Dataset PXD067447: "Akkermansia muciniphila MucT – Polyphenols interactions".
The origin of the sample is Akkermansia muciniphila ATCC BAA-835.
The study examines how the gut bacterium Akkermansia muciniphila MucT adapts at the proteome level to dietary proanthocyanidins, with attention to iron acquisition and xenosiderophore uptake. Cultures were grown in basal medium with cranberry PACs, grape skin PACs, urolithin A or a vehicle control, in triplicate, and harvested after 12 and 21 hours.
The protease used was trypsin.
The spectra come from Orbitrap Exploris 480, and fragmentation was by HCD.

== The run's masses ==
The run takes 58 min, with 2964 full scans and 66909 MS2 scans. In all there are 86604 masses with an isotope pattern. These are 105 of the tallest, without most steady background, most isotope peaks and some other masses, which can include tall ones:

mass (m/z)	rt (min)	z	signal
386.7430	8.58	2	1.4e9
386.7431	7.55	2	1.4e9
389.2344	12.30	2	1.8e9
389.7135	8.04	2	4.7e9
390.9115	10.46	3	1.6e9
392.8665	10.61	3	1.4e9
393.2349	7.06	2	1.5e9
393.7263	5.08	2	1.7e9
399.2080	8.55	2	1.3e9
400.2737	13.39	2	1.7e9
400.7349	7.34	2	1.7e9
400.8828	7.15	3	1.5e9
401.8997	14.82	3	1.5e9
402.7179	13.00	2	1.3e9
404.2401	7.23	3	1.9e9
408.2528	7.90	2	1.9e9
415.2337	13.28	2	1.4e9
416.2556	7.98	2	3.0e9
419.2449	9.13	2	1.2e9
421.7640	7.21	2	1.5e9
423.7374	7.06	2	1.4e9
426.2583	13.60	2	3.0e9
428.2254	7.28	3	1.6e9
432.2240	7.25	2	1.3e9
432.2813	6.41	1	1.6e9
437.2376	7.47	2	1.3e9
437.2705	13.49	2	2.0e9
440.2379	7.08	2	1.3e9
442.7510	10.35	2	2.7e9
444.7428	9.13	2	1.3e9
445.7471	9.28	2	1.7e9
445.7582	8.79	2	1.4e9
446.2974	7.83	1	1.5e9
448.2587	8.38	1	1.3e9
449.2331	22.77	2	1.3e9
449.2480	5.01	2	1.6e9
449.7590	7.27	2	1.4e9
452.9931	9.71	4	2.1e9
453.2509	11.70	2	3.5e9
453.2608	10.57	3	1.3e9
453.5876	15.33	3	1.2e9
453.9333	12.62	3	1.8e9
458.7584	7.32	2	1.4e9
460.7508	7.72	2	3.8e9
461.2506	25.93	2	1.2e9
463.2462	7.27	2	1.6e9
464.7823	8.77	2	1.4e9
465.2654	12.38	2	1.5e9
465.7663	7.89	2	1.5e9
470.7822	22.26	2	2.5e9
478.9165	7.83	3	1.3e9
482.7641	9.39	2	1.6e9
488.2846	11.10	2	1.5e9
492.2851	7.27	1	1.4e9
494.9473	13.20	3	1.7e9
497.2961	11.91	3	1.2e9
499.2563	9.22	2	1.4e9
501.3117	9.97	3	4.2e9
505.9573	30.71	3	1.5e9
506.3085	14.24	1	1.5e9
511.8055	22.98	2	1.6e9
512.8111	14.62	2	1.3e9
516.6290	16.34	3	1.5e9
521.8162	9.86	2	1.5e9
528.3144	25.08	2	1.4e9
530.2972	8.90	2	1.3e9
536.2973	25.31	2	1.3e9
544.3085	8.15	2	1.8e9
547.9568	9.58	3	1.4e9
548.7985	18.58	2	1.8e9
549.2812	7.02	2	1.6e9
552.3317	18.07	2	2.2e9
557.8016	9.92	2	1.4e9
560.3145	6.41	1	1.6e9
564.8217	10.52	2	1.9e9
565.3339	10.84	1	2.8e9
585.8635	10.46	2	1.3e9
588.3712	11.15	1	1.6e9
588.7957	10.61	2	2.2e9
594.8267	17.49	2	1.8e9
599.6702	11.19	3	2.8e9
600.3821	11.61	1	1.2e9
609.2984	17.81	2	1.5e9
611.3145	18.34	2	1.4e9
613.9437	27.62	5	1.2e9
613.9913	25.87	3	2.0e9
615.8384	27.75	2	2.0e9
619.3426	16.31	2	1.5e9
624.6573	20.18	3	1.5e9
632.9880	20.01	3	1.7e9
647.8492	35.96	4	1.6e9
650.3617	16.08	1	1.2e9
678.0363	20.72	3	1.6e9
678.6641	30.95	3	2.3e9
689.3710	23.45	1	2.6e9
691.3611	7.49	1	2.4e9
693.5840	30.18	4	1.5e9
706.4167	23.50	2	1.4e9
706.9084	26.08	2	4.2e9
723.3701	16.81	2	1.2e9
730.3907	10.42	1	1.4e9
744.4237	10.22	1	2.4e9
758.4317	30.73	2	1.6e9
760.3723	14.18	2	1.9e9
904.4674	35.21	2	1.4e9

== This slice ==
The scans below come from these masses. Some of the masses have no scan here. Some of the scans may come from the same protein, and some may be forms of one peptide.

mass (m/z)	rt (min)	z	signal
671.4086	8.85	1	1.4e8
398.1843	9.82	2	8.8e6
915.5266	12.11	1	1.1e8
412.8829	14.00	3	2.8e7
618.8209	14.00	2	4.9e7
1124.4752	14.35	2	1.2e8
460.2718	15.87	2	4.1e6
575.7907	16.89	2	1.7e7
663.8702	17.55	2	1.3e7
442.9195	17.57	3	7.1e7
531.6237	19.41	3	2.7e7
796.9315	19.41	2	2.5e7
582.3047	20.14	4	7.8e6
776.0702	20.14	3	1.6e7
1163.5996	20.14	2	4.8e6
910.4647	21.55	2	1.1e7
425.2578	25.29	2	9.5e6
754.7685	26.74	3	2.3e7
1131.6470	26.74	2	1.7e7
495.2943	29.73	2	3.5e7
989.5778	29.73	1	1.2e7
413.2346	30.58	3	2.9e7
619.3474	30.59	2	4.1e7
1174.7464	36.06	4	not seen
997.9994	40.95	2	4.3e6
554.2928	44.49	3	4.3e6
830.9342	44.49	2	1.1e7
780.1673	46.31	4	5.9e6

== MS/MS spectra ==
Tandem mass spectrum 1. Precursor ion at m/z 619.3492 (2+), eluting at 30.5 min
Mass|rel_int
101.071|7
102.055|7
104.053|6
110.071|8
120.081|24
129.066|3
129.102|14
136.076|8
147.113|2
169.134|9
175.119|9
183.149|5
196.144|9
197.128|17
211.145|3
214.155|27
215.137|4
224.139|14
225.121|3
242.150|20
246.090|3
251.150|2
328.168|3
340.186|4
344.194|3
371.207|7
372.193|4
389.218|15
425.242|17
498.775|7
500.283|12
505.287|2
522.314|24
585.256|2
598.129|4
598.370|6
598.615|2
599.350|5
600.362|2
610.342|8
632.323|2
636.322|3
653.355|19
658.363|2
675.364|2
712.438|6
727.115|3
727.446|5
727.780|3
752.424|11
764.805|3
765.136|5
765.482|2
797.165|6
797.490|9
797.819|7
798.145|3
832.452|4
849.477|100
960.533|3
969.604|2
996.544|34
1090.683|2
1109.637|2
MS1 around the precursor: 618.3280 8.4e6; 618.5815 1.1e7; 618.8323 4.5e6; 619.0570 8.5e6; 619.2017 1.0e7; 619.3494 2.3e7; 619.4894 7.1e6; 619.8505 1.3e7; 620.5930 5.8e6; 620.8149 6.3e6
Proposed peptide: QLFPVMPLHR (prob. 0.99)
From: Biosynthetic arginine decarboxylase (speA, B2UM33)
Identified fragments: 175.119 is y1+, 522.314 is y4+, 653.355 is y5+, 752.424 is y6+, 849.477 is y7+, 425.242 is y7++, 996.544 is y8+, 498.775 is y8++, 1109.637 is y9+, 242.150 is b2+, 389.218 is b3+, 505.287 is y4-NH3+, 832.452 is y7-NH3+, 224.139 is b2-H2O+, 225.121 is b2-NH3+, 371.207 is b3-H2O+, 372.193 is b3-NH3+, 101.071 is a1+, 214.155 is a2+, 610.342 is p-H2O++, 169.134 is internal-PV-CO, 183.149 is internal-PL-CO, 197.128 is internal-PV, 211.145 is internal-PL, 251.150 is internal-LH, 328.168 is internal-PVM, 344.194 is internal-FPV, 675.364 is internal-PVMPLH, 104.053 is Imm-M, 110.071 is Imm-H, 120.081 is Imm-F

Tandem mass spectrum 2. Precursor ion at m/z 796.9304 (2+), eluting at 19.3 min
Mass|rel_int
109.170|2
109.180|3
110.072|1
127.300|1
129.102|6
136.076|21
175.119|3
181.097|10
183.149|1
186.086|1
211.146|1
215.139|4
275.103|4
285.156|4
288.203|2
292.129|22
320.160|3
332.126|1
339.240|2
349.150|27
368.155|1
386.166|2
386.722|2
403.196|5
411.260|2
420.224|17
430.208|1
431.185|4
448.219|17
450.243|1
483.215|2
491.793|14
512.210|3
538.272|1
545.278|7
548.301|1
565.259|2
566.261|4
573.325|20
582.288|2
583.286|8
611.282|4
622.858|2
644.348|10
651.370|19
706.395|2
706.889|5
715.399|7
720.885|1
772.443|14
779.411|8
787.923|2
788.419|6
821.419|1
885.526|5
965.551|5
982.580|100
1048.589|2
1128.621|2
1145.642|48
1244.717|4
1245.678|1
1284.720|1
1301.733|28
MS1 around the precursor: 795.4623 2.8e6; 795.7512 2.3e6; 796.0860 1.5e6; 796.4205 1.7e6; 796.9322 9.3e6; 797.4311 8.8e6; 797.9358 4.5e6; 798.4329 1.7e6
Proposed peptide: YQGVYPIKVNQQR (prob. 0.99)
From: Biosynthetic arginine decarboxylase (speA, B2UM33)
Identified fragments: 175.119 is y1+, 545.278 is y4+, 644.348 is y5+, 772.443 is y6+, 386.722 is y6++, 885.526 is y7+, 982.580 is y8+, 491.793 is y8++, 1145.642 is y9+, 573.325 is y9++, 1244.717 is y10+, 622.858 is y10++, 1301.733 is y11+, 651.370 is y11++, 715.399 is y12++, 292.129 is b2+, 349.150 is b3+, 448.219 is b4+, 611.282 is b5+, 821.419 is b7+, 1048.589 is b9+, 965.551 is y8-NH3+, 1128.621 is y9-NH3+, 706.889 is y12-NH3++, 275.103 is b2-NH3+, 332.126 is b3-NH3+, 430.208 is b4-H2O+, 420.224 is a4+, 583.286 is a5+, 787.923 is p-H2O++, 788.419 is p-NH3++, 183.149 is internal-PI-CO, 186.086 is internal-QG, 211.146 is internal-PI, 285.156 is internal-QGV, 320.160 is internal-GVY, 339.240 is internal-PIK, 136.076 is Imm-Y

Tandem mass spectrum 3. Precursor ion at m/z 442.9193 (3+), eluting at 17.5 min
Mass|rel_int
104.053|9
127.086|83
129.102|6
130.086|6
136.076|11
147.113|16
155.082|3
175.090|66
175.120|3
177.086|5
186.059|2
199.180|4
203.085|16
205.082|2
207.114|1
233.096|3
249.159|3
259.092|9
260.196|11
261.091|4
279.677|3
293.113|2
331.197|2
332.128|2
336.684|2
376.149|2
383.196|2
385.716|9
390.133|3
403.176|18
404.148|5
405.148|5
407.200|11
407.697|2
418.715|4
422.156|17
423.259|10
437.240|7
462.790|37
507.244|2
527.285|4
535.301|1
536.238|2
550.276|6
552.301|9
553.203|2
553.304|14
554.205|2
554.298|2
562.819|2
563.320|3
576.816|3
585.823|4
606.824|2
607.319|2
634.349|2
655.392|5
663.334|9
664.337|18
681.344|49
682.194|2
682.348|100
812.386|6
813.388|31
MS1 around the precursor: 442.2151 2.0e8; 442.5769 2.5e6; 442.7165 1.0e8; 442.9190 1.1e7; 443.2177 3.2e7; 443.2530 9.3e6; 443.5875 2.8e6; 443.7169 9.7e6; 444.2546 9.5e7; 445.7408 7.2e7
Proposed peptide: RMDIRPNLGVR (prob. 0.90)
From: Biosynthetic arginine decarboxylase (speA, B2UM33)
Identified fragments: 175.120 is y1+, 279.677 is y5++, 655.392 is y6+, 462.790 is y8++, 585.823 is y10++, 403.176 is b3+, 336.684 is b5++, 527.285 is b9++, 576.816 is b10++, 437.240 is p-NH3+++, 104.053 is Imm-M
Looks chimeric with: AMEEYIK, 2+, precursor 442.22. Ions: 147.113 is y1+, 203.085 is b2+, 260.196 is y2+, 332.128 is b3+, 423.259 is y3+, 552.301 is y4+, 681.344 is y5+, 812.386 is y6+

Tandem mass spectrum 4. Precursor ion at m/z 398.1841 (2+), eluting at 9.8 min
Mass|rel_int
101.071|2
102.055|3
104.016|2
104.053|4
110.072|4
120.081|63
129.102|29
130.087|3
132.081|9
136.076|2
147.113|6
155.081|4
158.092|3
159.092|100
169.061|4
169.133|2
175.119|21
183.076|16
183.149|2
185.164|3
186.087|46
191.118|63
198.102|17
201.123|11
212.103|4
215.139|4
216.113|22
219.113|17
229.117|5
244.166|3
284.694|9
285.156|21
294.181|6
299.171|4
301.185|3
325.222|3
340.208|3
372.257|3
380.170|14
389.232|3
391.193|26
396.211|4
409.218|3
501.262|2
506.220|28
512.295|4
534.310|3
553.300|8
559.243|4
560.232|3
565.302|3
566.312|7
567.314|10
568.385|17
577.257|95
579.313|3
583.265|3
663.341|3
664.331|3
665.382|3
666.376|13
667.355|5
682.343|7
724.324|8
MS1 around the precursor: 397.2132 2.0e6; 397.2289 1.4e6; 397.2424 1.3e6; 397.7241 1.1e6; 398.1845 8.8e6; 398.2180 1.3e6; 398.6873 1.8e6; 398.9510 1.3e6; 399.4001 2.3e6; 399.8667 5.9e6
Proposed peptide: AFADTDR (prob. 0.99)
From: Biosynthetic arginine decarboxylase (speA, B2UM33)
Identified fragments: 175.119 is y1+, 391.193 is y3+, 577.257 is y5+, 724.324 is y6+, 219.113 is b2+, 506.220 is b5+, 158.092 is y1-NH3+, 559.243 is y5-H2O+, 560.232 is y5-NH3+, 191.118 is a2+, 120.081 is Imm-F

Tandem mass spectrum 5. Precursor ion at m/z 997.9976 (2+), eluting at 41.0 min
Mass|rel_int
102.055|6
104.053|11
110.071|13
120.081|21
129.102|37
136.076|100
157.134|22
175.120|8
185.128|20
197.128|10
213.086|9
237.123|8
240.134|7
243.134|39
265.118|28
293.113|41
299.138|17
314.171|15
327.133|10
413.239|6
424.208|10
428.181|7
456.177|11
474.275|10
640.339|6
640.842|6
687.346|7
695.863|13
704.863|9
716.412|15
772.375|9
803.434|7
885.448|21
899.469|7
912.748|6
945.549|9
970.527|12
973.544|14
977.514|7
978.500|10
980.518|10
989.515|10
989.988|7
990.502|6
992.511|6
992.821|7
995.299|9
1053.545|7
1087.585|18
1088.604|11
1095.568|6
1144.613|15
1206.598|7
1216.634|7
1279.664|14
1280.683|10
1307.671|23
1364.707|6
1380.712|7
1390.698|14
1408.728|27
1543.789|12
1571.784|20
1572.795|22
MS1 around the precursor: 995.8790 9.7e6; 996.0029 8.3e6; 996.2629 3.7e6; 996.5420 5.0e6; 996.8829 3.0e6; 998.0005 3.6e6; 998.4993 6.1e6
Proposed peptide: ALEVFRSGLNGYTYYEL (prob. 0.99)
From: Biosynthetic arginine decarboxylase (speA, B2UM33)
Identified fragments: 424.208 is y3+, 185.128 is b2+, 314.171 is b3+, 413.239 is b4+, 716.412 is b6+, 803.434 is b7+, 973.544 is b9+, 1087.585 is b10+, 1144.613 is b11+, 1307.671 is b12+, 1408.728 is b13+, 704.863 is b13++, 1571.784 is b14+, 243.134 is y2-H2O+, 1390.698 is b13-H2O+, 695.863 is b13-H2O++, 157.134 is a2+, 945.549 is a9+, 1543.789 is a14+, 237.123 is internal-YT-CO, 265.118 is internal-YT, 293.113 is internal-YE, 299.138 is internal-YY-CO, 327.133 is internal-YY, 428.181 is internal-YTY, 456.177 is internal-YYE, 102.055 is Imm-E, 120.081 is Imm-F, 136.076 is Imm-Y, 1572.795 is b14+ iso1

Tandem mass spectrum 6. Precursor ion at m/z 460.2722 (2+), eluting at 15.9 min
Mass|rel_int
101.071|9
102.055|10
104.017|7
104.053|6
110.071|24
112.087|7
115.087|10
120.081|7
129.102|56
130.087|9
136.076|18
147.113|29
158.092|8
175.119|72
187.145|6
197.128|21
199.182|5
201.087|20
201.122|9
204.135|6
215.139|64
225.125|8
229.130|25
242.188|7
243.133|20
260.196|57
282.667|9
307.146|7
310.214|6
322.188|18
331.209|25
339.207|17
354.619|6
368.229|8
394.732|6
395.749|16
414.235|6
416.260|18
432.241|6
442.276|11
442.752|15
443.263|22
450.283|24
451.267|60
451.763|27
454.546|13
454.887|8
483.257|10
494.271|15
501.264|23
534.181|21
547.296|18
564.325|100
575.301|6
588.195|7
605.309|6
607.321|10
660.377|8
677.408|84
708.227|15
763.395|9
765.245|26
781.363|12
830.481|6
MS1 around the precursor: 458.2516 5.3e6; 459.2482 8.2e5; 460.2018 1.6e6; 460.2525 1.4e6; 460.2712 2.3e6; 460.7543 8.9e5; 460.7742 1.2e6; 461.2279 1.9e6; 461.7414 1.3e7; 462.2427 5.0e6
Proposed peptide: ELINKFR (prob. 0.99)
From: Biosynthetic arginine decarboxylase (speA, B2UM33)
Identified fragments: 175.119 is y1+, 322.188 is y2+, 450.283 is y3+, 564.325 is y4+, 282.667 is y4++, 677.408 is y5+, 339.207 is y5++, 395.749 is y6++, 243.133 is b2+, 158.092 is y1-NH3+, 547.296 is y4-NH3+, 660.377 is y5-NH3+, 225.125 is b2-H2O+, 102.055 is a1+, 215.139 is a2+, 451.267 is p-H2O++, 112.087 is Imm-R-NH3, 120.081 is Imm-F

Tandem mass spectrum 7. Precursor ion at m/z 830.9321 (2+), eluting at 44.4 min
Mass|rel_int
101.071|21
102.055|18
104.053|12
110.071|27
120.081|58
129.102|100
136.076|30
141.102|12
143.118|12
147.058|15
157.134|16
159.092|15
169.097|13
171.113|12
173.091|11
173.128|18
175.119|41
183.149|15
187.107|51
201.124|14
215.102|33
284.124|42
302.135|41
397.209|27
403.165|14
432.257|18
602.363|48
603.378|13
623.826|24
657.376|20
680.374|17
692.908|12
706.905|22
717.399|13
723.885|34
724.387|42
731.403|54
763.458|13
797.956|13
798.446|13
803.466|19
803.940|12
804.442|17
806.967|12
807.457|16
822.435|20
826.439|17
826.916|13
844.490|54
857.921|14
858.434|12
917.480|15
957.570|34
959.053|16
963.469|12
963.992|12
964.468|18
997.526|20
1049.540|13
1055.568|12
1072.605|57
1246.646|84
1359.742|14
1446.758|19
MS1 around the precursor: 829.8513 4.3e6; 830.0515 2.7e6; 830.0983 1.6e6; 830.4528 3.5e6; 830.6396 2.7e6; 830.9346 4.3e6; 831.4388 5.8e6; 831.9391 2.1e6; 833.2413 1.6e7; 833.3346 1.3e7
Proposed peptide: DVSLC[Propionamide]DLLEGLKER (prob. 0.90)
From: Biosynthetic arginine decarboxylase (speA, B2UM33)
Identified fragments: 175.119 is y1+, 432.257 is y3+, 602.363 is y5+, 731.403 is y6+, 844.490 is y7+, 957.570 is y8+, 1072.605 is y9+, 1246.646 is y10+, 623.826 is y10++, 1359.742 is y11+, 680.374 is y11++, 1446.758 is y12+, 723.885 is y12++, 215.102 is b2+, 302.135 is b3+, 1055.568 is y9-NH3+, 284.124 is b3-H2O+, 397.209 is b4-H2O+, 187.107 is a2+, 143.118 is internal-GL-CO, 171.113 is internal-GL, 173.128 is internal-SL-CO, 201.124 is internal-SL, 403.165 is internal-LC[Propionamide]D, 102.055 is Imm-E, 724.387 is y12++ iso1

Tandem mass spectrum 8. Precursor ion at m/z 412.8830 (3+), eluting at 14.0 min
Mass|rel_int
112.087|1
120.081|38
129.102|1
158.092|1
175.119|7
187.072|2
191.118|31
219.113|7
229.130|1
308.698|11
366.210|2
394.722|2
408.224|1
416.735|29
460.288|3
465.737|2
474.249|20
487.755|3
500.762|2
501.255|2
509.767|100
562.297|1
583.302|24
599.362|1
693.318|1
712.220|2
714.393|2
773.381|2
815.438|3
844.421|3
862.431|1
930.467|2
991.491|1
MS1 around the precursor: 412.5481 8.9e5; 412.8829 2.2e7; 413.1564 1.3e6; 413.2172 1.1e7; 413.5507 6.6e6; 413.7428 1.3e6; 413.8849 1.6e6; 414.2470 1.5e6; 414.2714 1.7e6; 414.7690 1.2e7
Proposed peptide: AFADTDRTLAR (prob. 0.99)
From: Biosynthetic arginine decarboxylase (speA, B2UM33)
Identified fragments: 175.119 is y1+, 460.288 is y4+, 308.698 is y5++, 366.210 is y6++, 416.735 is y7++, 474.249 is y8++, 509.767 is y9++, 583.302 is y10++, 219.113 is b2+, 991.491 is b9+, 158.092 is y1-NH3+, 229.130 is y2-NH3+, 599.362 is y5-NH3+, 714.393 is y6-NH3+, 815.438 is y7-NH3+, 408.224 is y7-NH3++, 930.467 is y8-NH3+, 465.737 is y8-NH3++, 500.762 is y9-H2O++, 501.255 is y9-NH3++, 191.118 is a2+, 187.072 is internal-AD, 112.087 is Imm-R-NH3, 120.081 is Imm-F

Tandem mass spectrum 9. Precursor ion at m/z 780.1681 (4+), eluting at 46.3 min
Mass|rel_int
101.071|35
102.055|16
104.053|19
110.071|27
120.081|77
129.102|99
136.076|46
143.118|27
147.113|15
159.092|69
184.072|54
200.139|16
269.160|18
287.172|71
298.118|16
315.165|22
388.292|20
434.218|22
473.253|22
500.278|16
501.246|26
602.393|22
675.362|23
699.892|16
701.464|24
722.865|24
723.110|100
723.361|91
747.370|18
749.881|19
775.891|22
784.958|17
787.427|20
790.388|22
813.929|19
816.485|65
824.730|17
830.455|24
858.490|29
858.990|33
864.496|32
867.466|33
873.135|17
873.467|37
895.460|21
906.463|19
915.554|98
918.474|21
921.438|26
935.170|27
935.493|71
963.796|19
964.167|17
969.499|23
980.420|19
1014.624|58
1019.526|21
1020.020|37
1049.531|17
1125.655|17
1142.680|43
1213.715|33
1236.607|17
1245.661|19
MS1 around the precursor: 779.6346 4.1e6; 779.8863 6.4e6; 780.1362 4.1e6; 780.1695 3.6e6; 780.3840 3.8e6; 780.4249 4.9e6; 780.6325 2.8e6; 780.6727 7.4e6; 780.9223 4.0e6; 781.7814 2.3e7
Proposed peptide: GSGLWQESAGDKSVFGLNAAQVVDVVDKLK (prob. 0.90)
From: Biosynthetic arginine decarboxylase (speA, B2UM33)
Identified fragments: 147.113 is y1+, 388.292 is y3+, 602.393 is y5+, 701.464 is y6+, 816.485 is y7+, 915.554 is y8+, 1014.624 is y9+, 1142.680 is y10+, 1213.715 is y11+, 699.892 is y13++, 784.958 is y15++, 858.490 is y16++, 787.427 is y23+++, 830.455 is y24+++, 873.135 is y25+++, 935.170 is y26+++, 315.165 is b4+, 501.246 is b5+, 129.102 is y1-H2O+, 1125.655 is y10-NH3+, 184.072 is b3-H2O+, 287.172 is a4+, 473.253 is a5+, 101.071 is Imm-Q, 102.055 is Imm-E, 120.081 is Imm-F, 159.092 is Imm-W, 858.990 is y16++ iso1, 873.467 is y25+++ iso1
Looks chimeric with: MPHGEELDAVTFYKTLYAKMDQLGMAR, 4+, precursor 779.63. Ions: 434.218 is y4+, 675.362 is y6+, 790.388 is y7+, 980.420 is b9+, 1049.531 is y9+

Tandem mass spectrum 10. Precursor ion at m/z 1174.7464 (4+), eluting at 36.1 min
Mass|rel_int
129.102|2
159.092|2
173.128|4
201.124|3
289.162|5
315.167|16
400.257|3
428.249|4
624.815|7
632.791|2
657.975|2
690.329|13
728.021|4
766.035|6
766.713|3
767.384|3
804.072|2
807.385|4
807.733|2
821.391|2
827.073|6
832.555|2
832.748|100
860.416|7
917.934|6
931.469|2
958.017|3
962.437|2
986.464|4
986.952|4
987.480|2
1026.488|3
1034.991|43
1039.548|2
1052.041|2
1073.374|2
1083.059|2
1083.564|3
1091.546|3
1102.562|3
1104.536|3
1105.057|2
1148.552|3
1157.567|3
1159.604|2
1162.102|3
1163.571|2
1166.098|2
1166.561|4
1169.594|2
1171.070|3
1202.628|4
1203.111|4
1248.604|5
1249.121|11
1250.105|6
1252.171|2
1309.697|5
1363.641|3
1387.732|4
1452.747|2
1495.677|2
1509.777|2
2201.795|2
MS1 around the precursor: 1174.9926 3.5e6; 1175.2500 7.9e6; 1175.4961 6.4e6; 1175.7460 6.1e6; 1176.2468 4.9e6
Proposed peptide: no confident match

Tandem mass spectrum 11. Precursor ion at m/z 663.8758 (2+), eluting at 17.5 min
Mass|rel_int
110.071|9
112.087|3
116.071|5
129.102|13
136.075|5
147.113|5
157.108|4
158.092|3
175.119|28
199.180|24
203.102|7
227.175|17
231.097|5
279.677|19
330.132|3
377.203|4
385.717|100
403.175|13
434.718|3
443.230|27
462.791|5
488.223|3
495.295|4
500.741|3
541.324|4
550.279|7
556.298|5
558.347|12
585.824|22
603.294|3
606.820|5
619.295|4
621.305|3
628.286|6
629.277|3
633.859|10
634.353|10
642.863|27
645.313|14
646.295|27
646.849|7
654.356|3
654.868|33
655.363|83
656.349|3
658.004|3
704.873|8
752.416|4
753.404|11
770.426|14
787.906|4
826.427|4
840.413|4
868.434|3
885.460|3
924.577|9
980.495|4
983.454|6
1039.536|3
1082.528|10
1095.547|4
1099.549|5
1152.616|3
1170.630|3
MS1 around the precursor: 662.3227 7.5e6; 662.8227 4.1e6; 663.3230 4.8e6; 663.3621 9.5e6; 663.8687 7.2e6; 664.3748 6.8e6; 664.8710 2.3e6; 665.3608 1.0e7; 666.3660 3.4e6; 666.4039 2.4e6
The same neutral mass as scan 3, at another charge and at about the same time. Shared peaks include scan 3's b3+, y1+, y5++, y8++ and y10++.
Proposed peptide: RMDIRPNLGVR (prob. 0.90)
From: Biosynthetic arginine decarboxylase (speA, B2UM33)
Identified fragments: 175.119 is y1+, 279.677 is y5++, 924.577 is y8+, 462.791 is y8++, 1170.630 is y10+, 585.824 is y10++, 403.175 is b3+, 1152.616 is b10+, 157.108 is y1-H2O+, 158.092 is y1-NH3+, 654.356 is b5-H2O+, 654.868 is p-H2O++, 655.363 is p-NH3++, 112.087 is Imm-R-NH3

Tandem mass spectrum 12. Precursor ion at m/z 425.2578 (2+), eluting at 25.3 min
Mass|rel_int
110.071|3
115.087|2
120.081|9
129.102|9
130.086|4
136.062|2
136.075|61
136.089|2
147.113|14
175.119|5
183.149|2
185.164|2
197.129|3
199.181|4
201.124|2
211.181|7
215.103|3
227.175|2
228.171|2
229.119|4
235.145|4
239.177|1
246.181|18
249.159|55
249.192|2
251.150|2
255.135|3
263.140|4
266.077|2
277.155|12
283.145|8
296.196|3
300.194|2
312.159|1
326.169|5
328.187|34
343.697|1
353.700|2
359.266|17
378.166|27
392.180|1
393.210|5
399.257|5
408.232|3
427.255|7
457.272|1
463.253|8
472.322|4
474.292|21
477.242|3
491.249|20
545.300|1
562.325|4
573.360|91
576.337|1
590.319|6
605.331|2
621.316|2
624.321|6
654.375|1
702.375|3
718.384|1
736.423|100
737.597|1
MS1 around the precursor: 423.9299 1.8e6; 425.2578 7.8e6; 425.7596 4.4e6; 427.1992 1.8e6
Proposed peptide: IYVDLVK (prob. 0.99)
From: Biosynthetic arginine decarboxylase (speA, B2UM33)
Identified fragments: 147.113 is y1+, 246.181 is y2+, 359.266 is y3+, 474.292 is y4+, 573.360 is y5+, 736.423 is y6+, 277.155 is b2+, 491.249 is b4+, 129.102 is y1-H2O+, 130.086 is y1-NH3+, 228.171 is y2-H2O+, 249.159 is a2+, 463.253 is a4+, 201.124 is internal-DL-CO, 215.103 is internal-VD, 229.119 is internal-DL, 235.145 is internal-YV-CO, 263.140 is internal-YV, 328.187 is internal-VDL, 378.166 is internal-YVD, 427.255 is internal-VDLV, 136.075 is Imm-Y

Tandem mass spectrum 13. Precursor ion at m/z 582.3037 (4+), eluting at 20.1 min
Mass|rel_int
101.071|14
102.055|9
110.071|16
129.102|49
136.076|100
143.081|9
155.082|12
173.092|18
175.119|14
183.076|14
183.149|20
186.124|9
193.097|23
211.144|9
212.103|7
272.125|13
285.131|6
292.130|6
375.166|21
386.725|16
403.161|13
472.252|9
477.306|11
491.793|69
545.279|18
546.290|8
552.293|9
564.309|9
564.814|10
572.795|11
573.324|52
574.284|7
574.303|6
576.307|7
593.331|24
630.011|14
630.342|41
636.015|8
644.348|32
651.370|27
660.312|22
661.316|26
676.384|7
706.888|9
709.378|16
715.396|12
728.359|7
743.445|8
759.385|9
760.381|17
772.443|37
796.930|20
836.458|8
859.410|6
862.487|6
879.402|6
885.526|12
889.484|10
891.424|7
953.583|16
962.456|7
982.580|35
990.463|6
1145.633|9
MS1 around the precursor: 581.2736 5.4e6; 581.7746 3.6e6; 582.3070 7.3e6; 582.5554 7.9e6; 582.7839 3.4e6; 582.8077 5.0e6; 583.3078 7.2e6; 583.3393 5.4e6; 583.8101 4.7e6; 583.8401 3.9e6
Relative to scan 2, this peptide measures about 733.34 Da heavier. Recurring here: that scan's y6++, y7+, y8+, y8++, y9+, y9++, y11++ and y12++.
Proposed peptide: EAGYQGKYQGVYPIKVNQQR (prob. 0.99)
From: Biosynthetic arginine decarboxylase (speA, B2UM33)
Identified fragments: 175.119 is y1+, 545.279 is y4+, 644.348 is y5+, 772.443 is y6+, 386.725 is y6++, 885.526 is y7+, 982.580 is y8+, 491.793 is y8++, 1145.633 is y9+, 573.324 is y9++, 651.370 is y11++, 715.396 is y12++, 796.930 is y13++, 889.484 is y15++, 593.331 is y15+++, 636.015 is y16+++, 709.378 is y18+++, 564.814 is y9-NH3++, 706.888 is y12-NH3++, 183.076 is b2-H2O+, 403.161 is b4-H2O+, 879.402 is b8-H2O+, 102.055 is a1+, 173.092 is a2+, 183.149 is internal-PI-CO, 186.124 is internal-GK, 211.144 is internal-PI, 292.130 is internal-YQ, 101.071 is Imm-Q, 136.076 is Imm-Y
Looks chimeric with: AAEMVGMPEAR, 2+, precursor 581.27. Ions: 143.081 is b2+, 272.125 is b3+, 472.252 is y4+, 660.312 is y6+, 759.385 is y7+

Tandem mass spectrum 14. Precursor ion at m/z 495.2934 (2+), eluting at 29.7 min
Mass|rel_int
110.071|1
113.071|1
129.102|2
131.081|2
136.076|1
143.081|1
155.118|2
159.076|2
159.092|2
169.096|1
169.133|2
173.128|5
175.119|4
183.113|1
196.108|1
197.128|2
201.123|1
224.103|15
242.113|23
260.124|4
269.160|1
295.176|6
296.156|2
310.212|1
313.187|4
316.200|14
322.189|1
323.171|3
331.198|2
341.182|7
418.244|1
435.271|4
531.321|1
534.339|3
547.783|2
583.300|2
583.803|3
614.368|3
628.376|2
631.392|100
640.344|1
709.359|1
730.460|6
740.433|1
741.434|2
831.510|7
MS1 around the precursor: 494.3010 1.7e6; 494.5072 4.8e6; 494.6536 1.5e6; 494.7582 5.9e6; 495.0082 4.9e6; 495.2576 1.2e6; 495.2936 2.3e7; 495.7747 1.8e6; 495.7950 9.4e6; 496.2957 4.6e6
Proposed peptide: GTTVPVLFR (prob. 0.99)
From: Biosynthetic arginine decarboxylase (speA, B2UM33)
Identified fragments: 175.119 is y1+, 322.189 is y2+, 435.271 is y3+, 534.339 is y4+, 631.392 is y5+, 316.200 is y5++, 730.460 is y6+, 831.510 is y7+, 159.076 is b2+, 260.124 is b3+, 418.244 is y3-NH3+, 614.368 is y5-NH3+, 242.113 is b3-H2O+, 341.182 is b4-H2O+, 131.081 is a2+, 169.133 is internal-VP-CO, 173.128 is internal-TV-CO, 183.113 is internal-TV-H2O, 197.128 is internal-VP, 201.123 is internal-TV, 310.212 is internal-PVL

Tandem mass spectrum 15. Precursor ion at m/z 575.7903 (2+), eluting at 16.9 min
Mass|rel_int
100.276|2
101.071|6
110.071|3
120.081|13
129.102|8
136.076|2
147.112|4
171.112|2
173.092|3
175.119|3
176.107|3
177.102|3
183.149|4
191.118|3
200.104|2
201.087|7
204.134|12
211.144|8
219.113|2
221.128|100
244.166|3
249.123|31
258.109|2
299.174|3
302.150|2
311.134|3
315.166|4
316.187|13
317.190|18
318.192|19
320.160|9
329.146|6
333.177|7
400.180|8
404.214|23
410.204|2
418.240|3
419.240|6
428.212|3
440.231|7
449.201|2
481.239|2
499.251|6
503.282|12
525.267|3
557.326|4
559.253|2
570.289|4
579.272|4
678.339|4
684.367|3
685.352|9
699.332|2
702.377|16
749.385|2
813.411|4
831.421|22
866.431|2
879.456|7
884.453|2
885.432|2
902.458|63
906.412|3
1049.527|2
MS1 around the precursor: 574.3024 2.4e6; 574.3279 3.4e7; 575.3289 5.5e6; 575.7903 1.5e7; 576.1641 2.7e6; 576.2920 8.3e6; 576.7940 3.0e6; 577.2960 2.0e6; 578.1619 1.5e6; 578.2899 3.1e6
Proposed peptide: TFAEQAVAEGK (prob. 0.99)
From: Biosynthetic arginine decarboxylase (speA, B2UM33)
Identified fragments: 147.112 is y1+, 204.134 is y2+, 333.177 is y3+, 404.214 is y4+, 503.282 is y5+, 702.377 is y7+, 831.421 is y8+, 902.458 is y9+, 1049.527 is y10+, 525.267 is y10++, 249.123 is b2+, 320.160 is b3+, 449.201 is b4+, 129.102 is y1-H2O+, 315.166 is y3-H2O+, 684.367 is y7-H2O+, 685.352 is y7-NH3+, 813.411 is y8-H2O+, 884.453 is y9-H2O+, 885.432 is y9-NH3+, 302.150 is b3-H2O+, 559.253 is b5-H2O+, 221.128 is a2+, 171.112 is internal-AV, 173.092 is internal-AE-CO, 191.118 is internal-FA-CO, 200.104 is internal-QA, 201.087 is internal-AE, 219.113 is internal-FA, 258.109 is internal-EQ, 299.174 is internal-QAV, 311.134 is internal-AEQ-H2O, 329.146 is internal-AEQ, 400.180 is internal-AEQA, 428.212 is internal-EQAV, 101.071 is Imm-Q, 120.081 is Imm-F

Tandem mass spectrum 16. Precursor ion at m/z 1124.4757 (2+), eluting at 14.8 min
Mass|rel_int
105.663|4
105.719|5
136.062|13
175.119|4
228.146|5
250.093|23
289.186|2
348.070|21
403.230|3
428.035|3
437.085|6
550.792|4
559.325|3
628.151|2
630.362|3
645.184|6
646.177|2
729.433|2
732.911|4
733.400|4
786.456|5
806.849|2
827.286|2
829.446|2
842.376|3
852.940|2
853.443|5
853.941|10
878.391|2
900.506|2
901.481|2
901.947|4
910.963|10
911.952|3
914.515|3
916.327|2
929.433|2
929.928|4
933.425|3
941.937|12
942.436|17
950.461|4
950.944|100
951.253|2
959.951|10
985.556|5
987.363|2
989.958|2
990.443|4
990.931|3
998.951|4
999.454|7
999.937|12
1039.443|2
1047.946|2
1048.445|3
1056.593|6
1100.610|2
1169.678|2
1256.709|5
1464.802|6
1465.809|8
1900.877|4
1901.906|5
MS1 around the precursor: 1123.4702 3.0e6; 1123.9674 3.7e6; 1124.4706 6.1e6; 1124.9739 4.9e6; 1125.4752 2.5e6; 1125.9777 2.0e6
Proposed peptide: none found

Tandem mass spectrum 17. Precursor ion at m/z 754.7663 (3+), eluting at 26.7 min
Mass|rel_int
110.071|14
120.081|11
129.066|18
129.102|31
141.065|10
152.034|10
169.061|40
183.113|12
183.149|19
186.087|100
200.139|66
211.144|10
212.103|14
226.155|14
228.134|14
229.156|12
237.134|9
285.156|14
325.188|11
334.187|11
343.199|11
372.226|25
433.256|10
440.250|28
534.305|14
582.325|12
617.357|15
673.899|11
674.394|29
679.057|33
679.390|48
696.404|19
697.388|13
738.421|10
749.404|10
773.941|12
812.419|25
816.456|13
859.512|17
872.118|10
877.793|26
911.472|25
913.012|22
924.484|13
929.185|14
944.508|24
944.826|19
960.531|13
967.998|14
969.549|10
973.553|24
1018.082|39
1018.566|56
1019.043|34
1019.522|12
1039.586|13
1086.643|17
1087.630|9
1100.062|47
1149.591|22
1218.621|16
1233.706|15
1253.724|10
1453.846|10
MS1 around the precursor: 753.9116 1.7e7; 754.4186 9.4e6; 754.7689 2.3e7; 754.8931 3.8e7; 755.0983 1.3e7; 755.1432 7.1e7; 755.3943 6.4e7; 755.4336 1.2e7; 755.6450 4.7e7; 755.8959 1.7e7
Proposed peptide: NLPLGTNVTVTISQKPVQPKQ (prob. 0.90)
From: Lipoprotein (Amuc_0524, B2UNZ2)
Identified fragments: 372.226 is y3+, 696.404 is y6+, 1039.586 is y9+, 1253.724 is y11+, 1453.846 is y13+, 913.012 is y17++, 969.549 is y18++, 1018.082 is y19++, 679.057 is y19+++, 228.134 is b2+, 325.188 is b3+, 129.066 is y1-H2O+, 582.325 is y5-NH3+, 200.139 is a2+, 679.390 is y19+++ iso1
Looks chimeric with: GQVTPVHVYTSGDEAELFLNGKSQGVRK, 4+, precursor 754.89. Ions: 186.087 is b2+, 285.156 is b3+, 674.394 is y6+, 859.512 is y8+, 973.553 is y9+, 1086.643 is y10+, 1233.706 is y11+

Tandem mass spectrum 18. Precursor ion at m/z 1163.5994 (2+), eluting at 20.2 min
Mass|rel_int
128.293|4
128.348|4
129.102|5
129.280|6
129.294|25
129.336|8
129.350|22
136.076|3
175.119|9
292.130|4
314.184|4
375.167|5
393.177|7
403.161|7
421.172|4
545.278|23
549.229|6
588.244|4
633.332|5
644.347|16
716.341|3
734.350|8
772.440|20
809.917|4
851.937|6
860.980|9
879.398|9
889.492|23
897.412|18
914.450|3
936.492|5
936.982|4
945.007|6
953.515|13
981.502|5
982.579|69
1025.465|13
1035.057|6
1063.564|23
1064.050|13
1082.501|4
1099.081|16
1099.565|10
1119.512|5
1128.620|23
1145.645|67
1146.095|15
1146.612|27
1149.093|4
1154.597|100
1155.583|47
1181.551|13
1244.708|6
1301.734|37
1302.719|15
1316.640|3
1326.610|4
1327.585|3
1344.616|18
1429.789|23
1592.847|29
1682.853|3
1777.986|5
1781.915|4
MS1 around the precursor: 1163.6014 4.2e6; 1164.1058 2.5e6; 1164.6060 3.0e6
Same neutral mass as scan 13, at another charge and at about the same time. Shared peaks include scan 13's y1+, y4+, y5+, y6+, y8+, y9+ and y15++.
Proposed peptide: EAGYQGKYQGVYPIKVNQQR (prob. 0.99)
From: Biosynthetic arginine decarboxylase (speA, B2UM33)
Identified fragments: 175.119 is y1+, 545.278 is y4+, 644.347 is y5+, 772.440 is y6+, 982.579 is y8+, 1145.645 is y9+, 1244.708 is y10+, 1301.734 is y11+, 1429.789 is y12+, 1592.847 is y13+, 860.980 is y14++, 1777.986 is y15+, 889.492 is y15++, 953.515 is y16++, 1035.057 is y17++, 1063.564 is y18++, 1099.081 is y19++, 421.172 is b4+, 549.229 is b5+, 734.350 is b7+, 897.412 is b8+, 1025.465 is b9+, 1082.501 is b10+, 1181.551 is b11+, 1344.616 is b12+, 1682.853 is b15+, 1781.915 is b16+, 1128.620 is y9-NH3+, 945.007 is y16-NH3++, 403.161 is b4-H2O+, 588.244 is b6-H2O+, 716.341 is b7-H2O+, 879.398 is b8-H2O+, 1326.610 is b12-H2O+, 1327.585 is b12-NH3+, 393.177 is a4+, 1154.597 is p-H2O++, 292.130 is internal-YQ, 314.184 is internal-QGK, 136.076 is Imm-Y

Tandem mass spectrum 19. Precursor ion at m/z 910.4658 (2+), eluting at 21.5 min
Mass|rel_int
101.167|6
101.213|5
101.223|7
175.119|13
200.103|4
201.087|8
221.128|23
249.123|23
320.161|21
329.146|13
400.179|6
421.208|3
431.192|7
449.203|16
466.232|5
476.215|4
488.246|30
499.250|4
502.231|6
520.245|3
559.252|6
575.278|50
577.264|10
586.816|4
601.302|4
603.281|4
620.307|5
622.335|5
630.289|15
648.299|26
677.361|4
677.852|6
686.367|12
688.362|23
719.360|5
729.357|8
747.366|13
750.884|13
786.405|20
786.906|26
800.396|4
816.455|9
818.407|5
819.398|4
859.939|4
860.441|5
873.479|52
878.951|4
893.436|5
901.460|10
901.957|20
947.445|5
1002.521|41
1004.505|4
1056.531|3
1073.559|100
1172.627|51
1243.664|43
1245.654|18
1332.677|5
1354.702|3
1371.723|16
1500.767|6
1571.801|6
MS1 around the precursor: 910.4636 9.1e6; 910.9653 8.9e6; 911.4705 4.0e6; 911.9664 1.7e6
Against scan 15, the neutral mass is about 669.35 Da heavier. The peaks in common include scan 15's b2+, b3+ and b4+. Shifted by that mass: scan 15's y1+ to 816.455 (y7+ here), y2+ to 873.479 (y8+ here), y3+ to 1002.521 (y9+ here), y4+ to 1073.559 (y10+ here), y5+ to 1172.627 (y11+ here).
Proposed peptide: TFAEQAVAEGKISPSER (prob. 0.99)
From: Biosynthetic arginine decarboxylase (speA, B2UM33)
Identified fragments: 175.119 is y1+, 488.246 is y4+, 575.278 is y5+, 688.362 is y6+, 816.455 is y7+, 873.479 is y8+, 1002.521 is y9+, 1073.559 is y10+, 1172.627 is y11+, 586.816 is y11++, 1243.664 is y12+, 622.335 is y12++, 1371.723 is y13+, 686.367 is y13++, 1500.767 is y14+, 750.884 is y14++, 1571.801 is y15+, 786.405 is y15++, 859.939 is y16++, 249.123 is b2+, 320.161 is b3+, 449.203 is b4+, 577.264 is b5+, 648.299 is b6+, 747.366 is b7+, 818.407 is b8+, 947.445 is b9+, 1245.654 is b12+, 1332.677 is b13+, 1056.531 is y10-NH3+, 1354.702 is y13-NH3+, 677.361 is y13-H2O++, 677.852 is y13-NH3++, 431.192 is b4-H2O+, 559.252 is b5-H2O+, 630.289 is b6-H2O+, 729.357 is b7-H2O+, 800.396 is b8-H2O+, 221.128 is a2+, 421.208 is a4+, 620.307 is a6+, 901.460 is p-H2O++, 901.957 is p-NH3++, 200.103 is internal-QA, 201.087 is internal-AE, 329.146 is internal-AEQ, 476.215 is internal-FAEQ, 786.906 is y15++ iso1, 860.441 is y16++ iso1

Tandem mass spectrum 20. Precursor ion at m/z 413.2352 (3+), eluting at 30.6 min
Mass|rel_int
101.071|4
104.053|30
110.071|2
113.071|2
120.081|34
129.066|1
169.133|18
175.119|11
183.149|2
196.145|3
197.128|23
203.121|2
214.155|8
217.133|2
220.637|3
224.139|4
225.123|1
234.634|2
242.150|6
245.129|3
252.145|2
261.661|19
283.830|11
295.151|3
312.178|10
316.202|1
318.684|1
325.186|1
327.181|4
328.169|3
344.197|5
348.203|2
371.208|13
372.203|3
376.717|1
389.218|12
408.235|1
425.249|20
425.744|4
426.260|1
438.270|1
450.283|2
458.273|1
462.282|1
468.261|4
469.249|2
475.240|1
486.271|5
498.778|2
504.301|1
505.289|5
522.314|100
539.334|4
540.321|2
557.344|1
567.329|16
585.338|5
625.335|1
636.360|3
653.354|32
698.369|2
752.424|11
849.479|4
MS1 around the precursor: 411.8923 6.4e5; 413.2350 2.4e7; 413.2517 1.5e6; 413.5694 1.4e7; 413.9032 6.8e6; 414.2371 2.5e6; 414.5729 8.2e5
The same neutral mass as scan 1, in a different charge state and at about the same time. Shared peaks include that scan's b2+, b3+, y1+, y4+, y5+, y6+, y7+ and y8++.
Proposed peptide: QLFPVMPLHR (prob. 0.99)
From: Biosynthetic arginine decarboxylase (speA, B2UM33)
Identified fragments: 175.119 is y1+, 312.178 is y2+, 522.314 is y4+, 261.661 is y4++, 653.354 is y5+, 327.181 is y5++, 752.424 is y6+, 376.717 is y6++, 849.479 is y7+, 283.830 is y7+++, 498.778 is y8++, 242.150 is b2+, 389.218 is b3+, 486.271 is b4+, 585.338 is b5+, 295.151 is y2-NH3+, 408.235 is y3-NH3+, 504.301 is y4-H2O+, 505.289 is y4-NH3+, 224.139 is b2-H2O+, 225.123 is b2-NH3+, 371.208 is b3-H2O+, 468.261 is b4-H2O+, 469.249 is b4-NH3+, 567.329 is b5-H2O+, 698.369 is b6-H2O+, 101.071 is a1+, 214.155 is a2+, 458.273 is a4+, 557.344 is a5+, 169.133 is internal-PV-CO, 197.128 is internal-PV, 217.133 is internal-FP-CO, 245.129 is internal-FP, 328.169 is internal-PVM, 344.197 is internal-FPV, 348.203 is internal-PLH, 475.240 is internal-FPVM, 104.053 is Imm-M, 110.071 is Imm-H, 120.081 is Imm-F

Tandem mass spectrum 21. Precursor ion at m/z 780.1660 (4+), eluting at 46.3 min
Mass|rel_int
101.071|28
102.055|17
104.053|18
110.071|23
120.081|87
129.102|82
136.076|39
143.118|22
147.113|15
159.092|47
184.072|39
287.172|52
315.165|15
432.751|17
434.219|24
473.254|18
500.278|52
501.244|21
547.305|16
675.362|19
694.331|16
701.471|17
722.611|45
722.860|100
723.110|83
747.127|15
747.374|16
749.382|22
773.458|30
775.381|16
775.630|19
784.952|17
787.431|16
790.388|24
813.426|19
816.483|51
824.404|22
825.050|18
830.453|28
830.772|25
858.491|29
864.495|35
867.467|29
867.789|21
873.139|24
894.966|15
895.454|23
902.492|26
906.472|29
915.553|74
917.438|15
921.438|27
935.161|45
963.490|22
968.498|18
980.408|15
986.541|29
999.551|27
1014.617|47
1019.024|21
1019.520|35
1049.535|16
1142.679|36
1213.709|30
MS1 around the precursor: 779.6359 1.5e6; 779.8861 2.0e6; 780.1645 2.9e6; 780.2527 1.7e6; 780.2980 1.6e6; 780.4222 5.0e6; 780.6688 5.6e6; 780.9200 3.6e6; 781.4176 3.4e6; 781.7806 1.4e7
The same precursor as scan 9 and at about the same time. Shared peaks include that scan's y10+, y11+, y15++, y16++, y23+++, y24+++, y25+++ and y26+++.
Proposed peptide: GSGLWQESAGDKSVFGLNAAQVVDVVDKLK (prob. 0.90)
From: Biosynthetic arginine decarboxylase (speA, B2UM33)
Identified fragments: 147.113 is y1+, 816.483 is y7+, 915.553 is y8+, 1014.617 is y9+, 1142.679 is y10+, 1213.709 is y11+, 784.952 is y15++, 858.491 is y16++, 787.431 is y23+++, 830.453 is y24+++, 873.139 is y25+++, 935.161 is y26+++, 315.165 is b4+, 501.244 is b5+, 775.381 is b15++, 917.438 is b18++, 129.102 is y1-H2O+, 184.072 is b3-H2O+, 287.172 is a4+, 473.254 is a5+, 101.071 is Imm-Q, 102.055 is Imm-E, 120.081 is Imm-F, 159.092 is Imm-W
Looks chimeric with: MPHGEELDAVTFYKTLYAKMDQLGMAR, 4+, precursor 779.63. Ions: 434.219 is y4+, 547.305 is y5+, 675.362 is y6+, 790.388 is y7+

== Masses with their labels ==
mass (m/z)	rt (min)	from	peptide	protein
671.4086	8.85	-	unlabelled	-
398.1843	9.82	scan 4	AFADTDR	speA
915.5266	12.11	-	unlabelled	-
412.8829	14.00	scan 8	AFADTDRTLAR	speA
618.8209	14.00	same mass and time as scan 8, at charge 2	AFADTDRTLAR	speA
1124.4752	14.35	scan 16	unlabelled	-
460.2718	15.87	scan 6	ELINKFR	speA
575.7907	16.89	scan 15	TFAEQAVAEGK	speA
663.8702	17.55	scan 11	RMDIRPNLGVR	speA
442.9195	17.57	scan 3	RMDIRPNLGVR	speA
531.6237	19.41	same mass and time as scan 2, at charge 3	YQGVYPIKVNQQR	speA
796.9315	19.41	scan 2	YQGVYPIKVNQQR	speA
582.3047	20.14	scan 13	EAGYQGKYQGVYPIKVNQQR	speA
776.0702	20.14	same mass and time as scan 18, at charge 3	EAGYQGKYQGVYPIKVNQQR	speA
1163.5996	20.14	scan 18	EAGYQGKYQGVYPIKVNQQR	speA
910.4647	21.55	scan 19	TFAEQAVAEGKISPSER	speA
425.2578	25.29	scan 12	IYVDLVK	speA
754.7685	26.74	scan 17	NLPLGTNVTVTISQKPVQPKQ	Lipoprotein (B2UNZ2)
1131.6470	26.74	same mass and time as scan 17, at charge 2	NLPLGTNVTVTISQKPVQPKQ	Lipoprotein (B2UNZ2)
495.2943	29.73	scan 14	GTTVPVLFR	speA
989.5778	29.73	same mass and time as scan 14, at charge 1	GTTVPVLFR	speA
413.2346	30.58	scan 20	QLFPVMPLHR	speA
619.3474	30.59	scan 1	QLFPVMPLHR	speA
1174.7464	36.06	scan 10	unlabelled	-
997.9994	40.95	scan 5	ALEVFRSGLNGYTYYEL	speA
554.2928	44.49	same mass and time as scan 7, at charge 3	DVSLC[Propionamide]DLLEGLKER	speA
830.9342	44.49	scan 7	DVSLC[Propionamide]DLLEGLKER	speA
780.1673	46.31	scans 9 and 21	GSGLWQESAGDKSVFGLNAAQVVDVVDKLK	speA

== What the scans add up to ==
- Scans 1, 2, 3, 4, 5, 6, 7, 8, 9, 11, 12, 13, 14, 15, 18, 19, 20 and 21: 14 peptides of Biosynthetic arginine decarboxylase (speA, B2UM33). These scans cover residues 55-77, 99-118, 200-210, 217-246, 281-287, 389-399, 487-496, 603-626 and 629-645 of its 645 residues.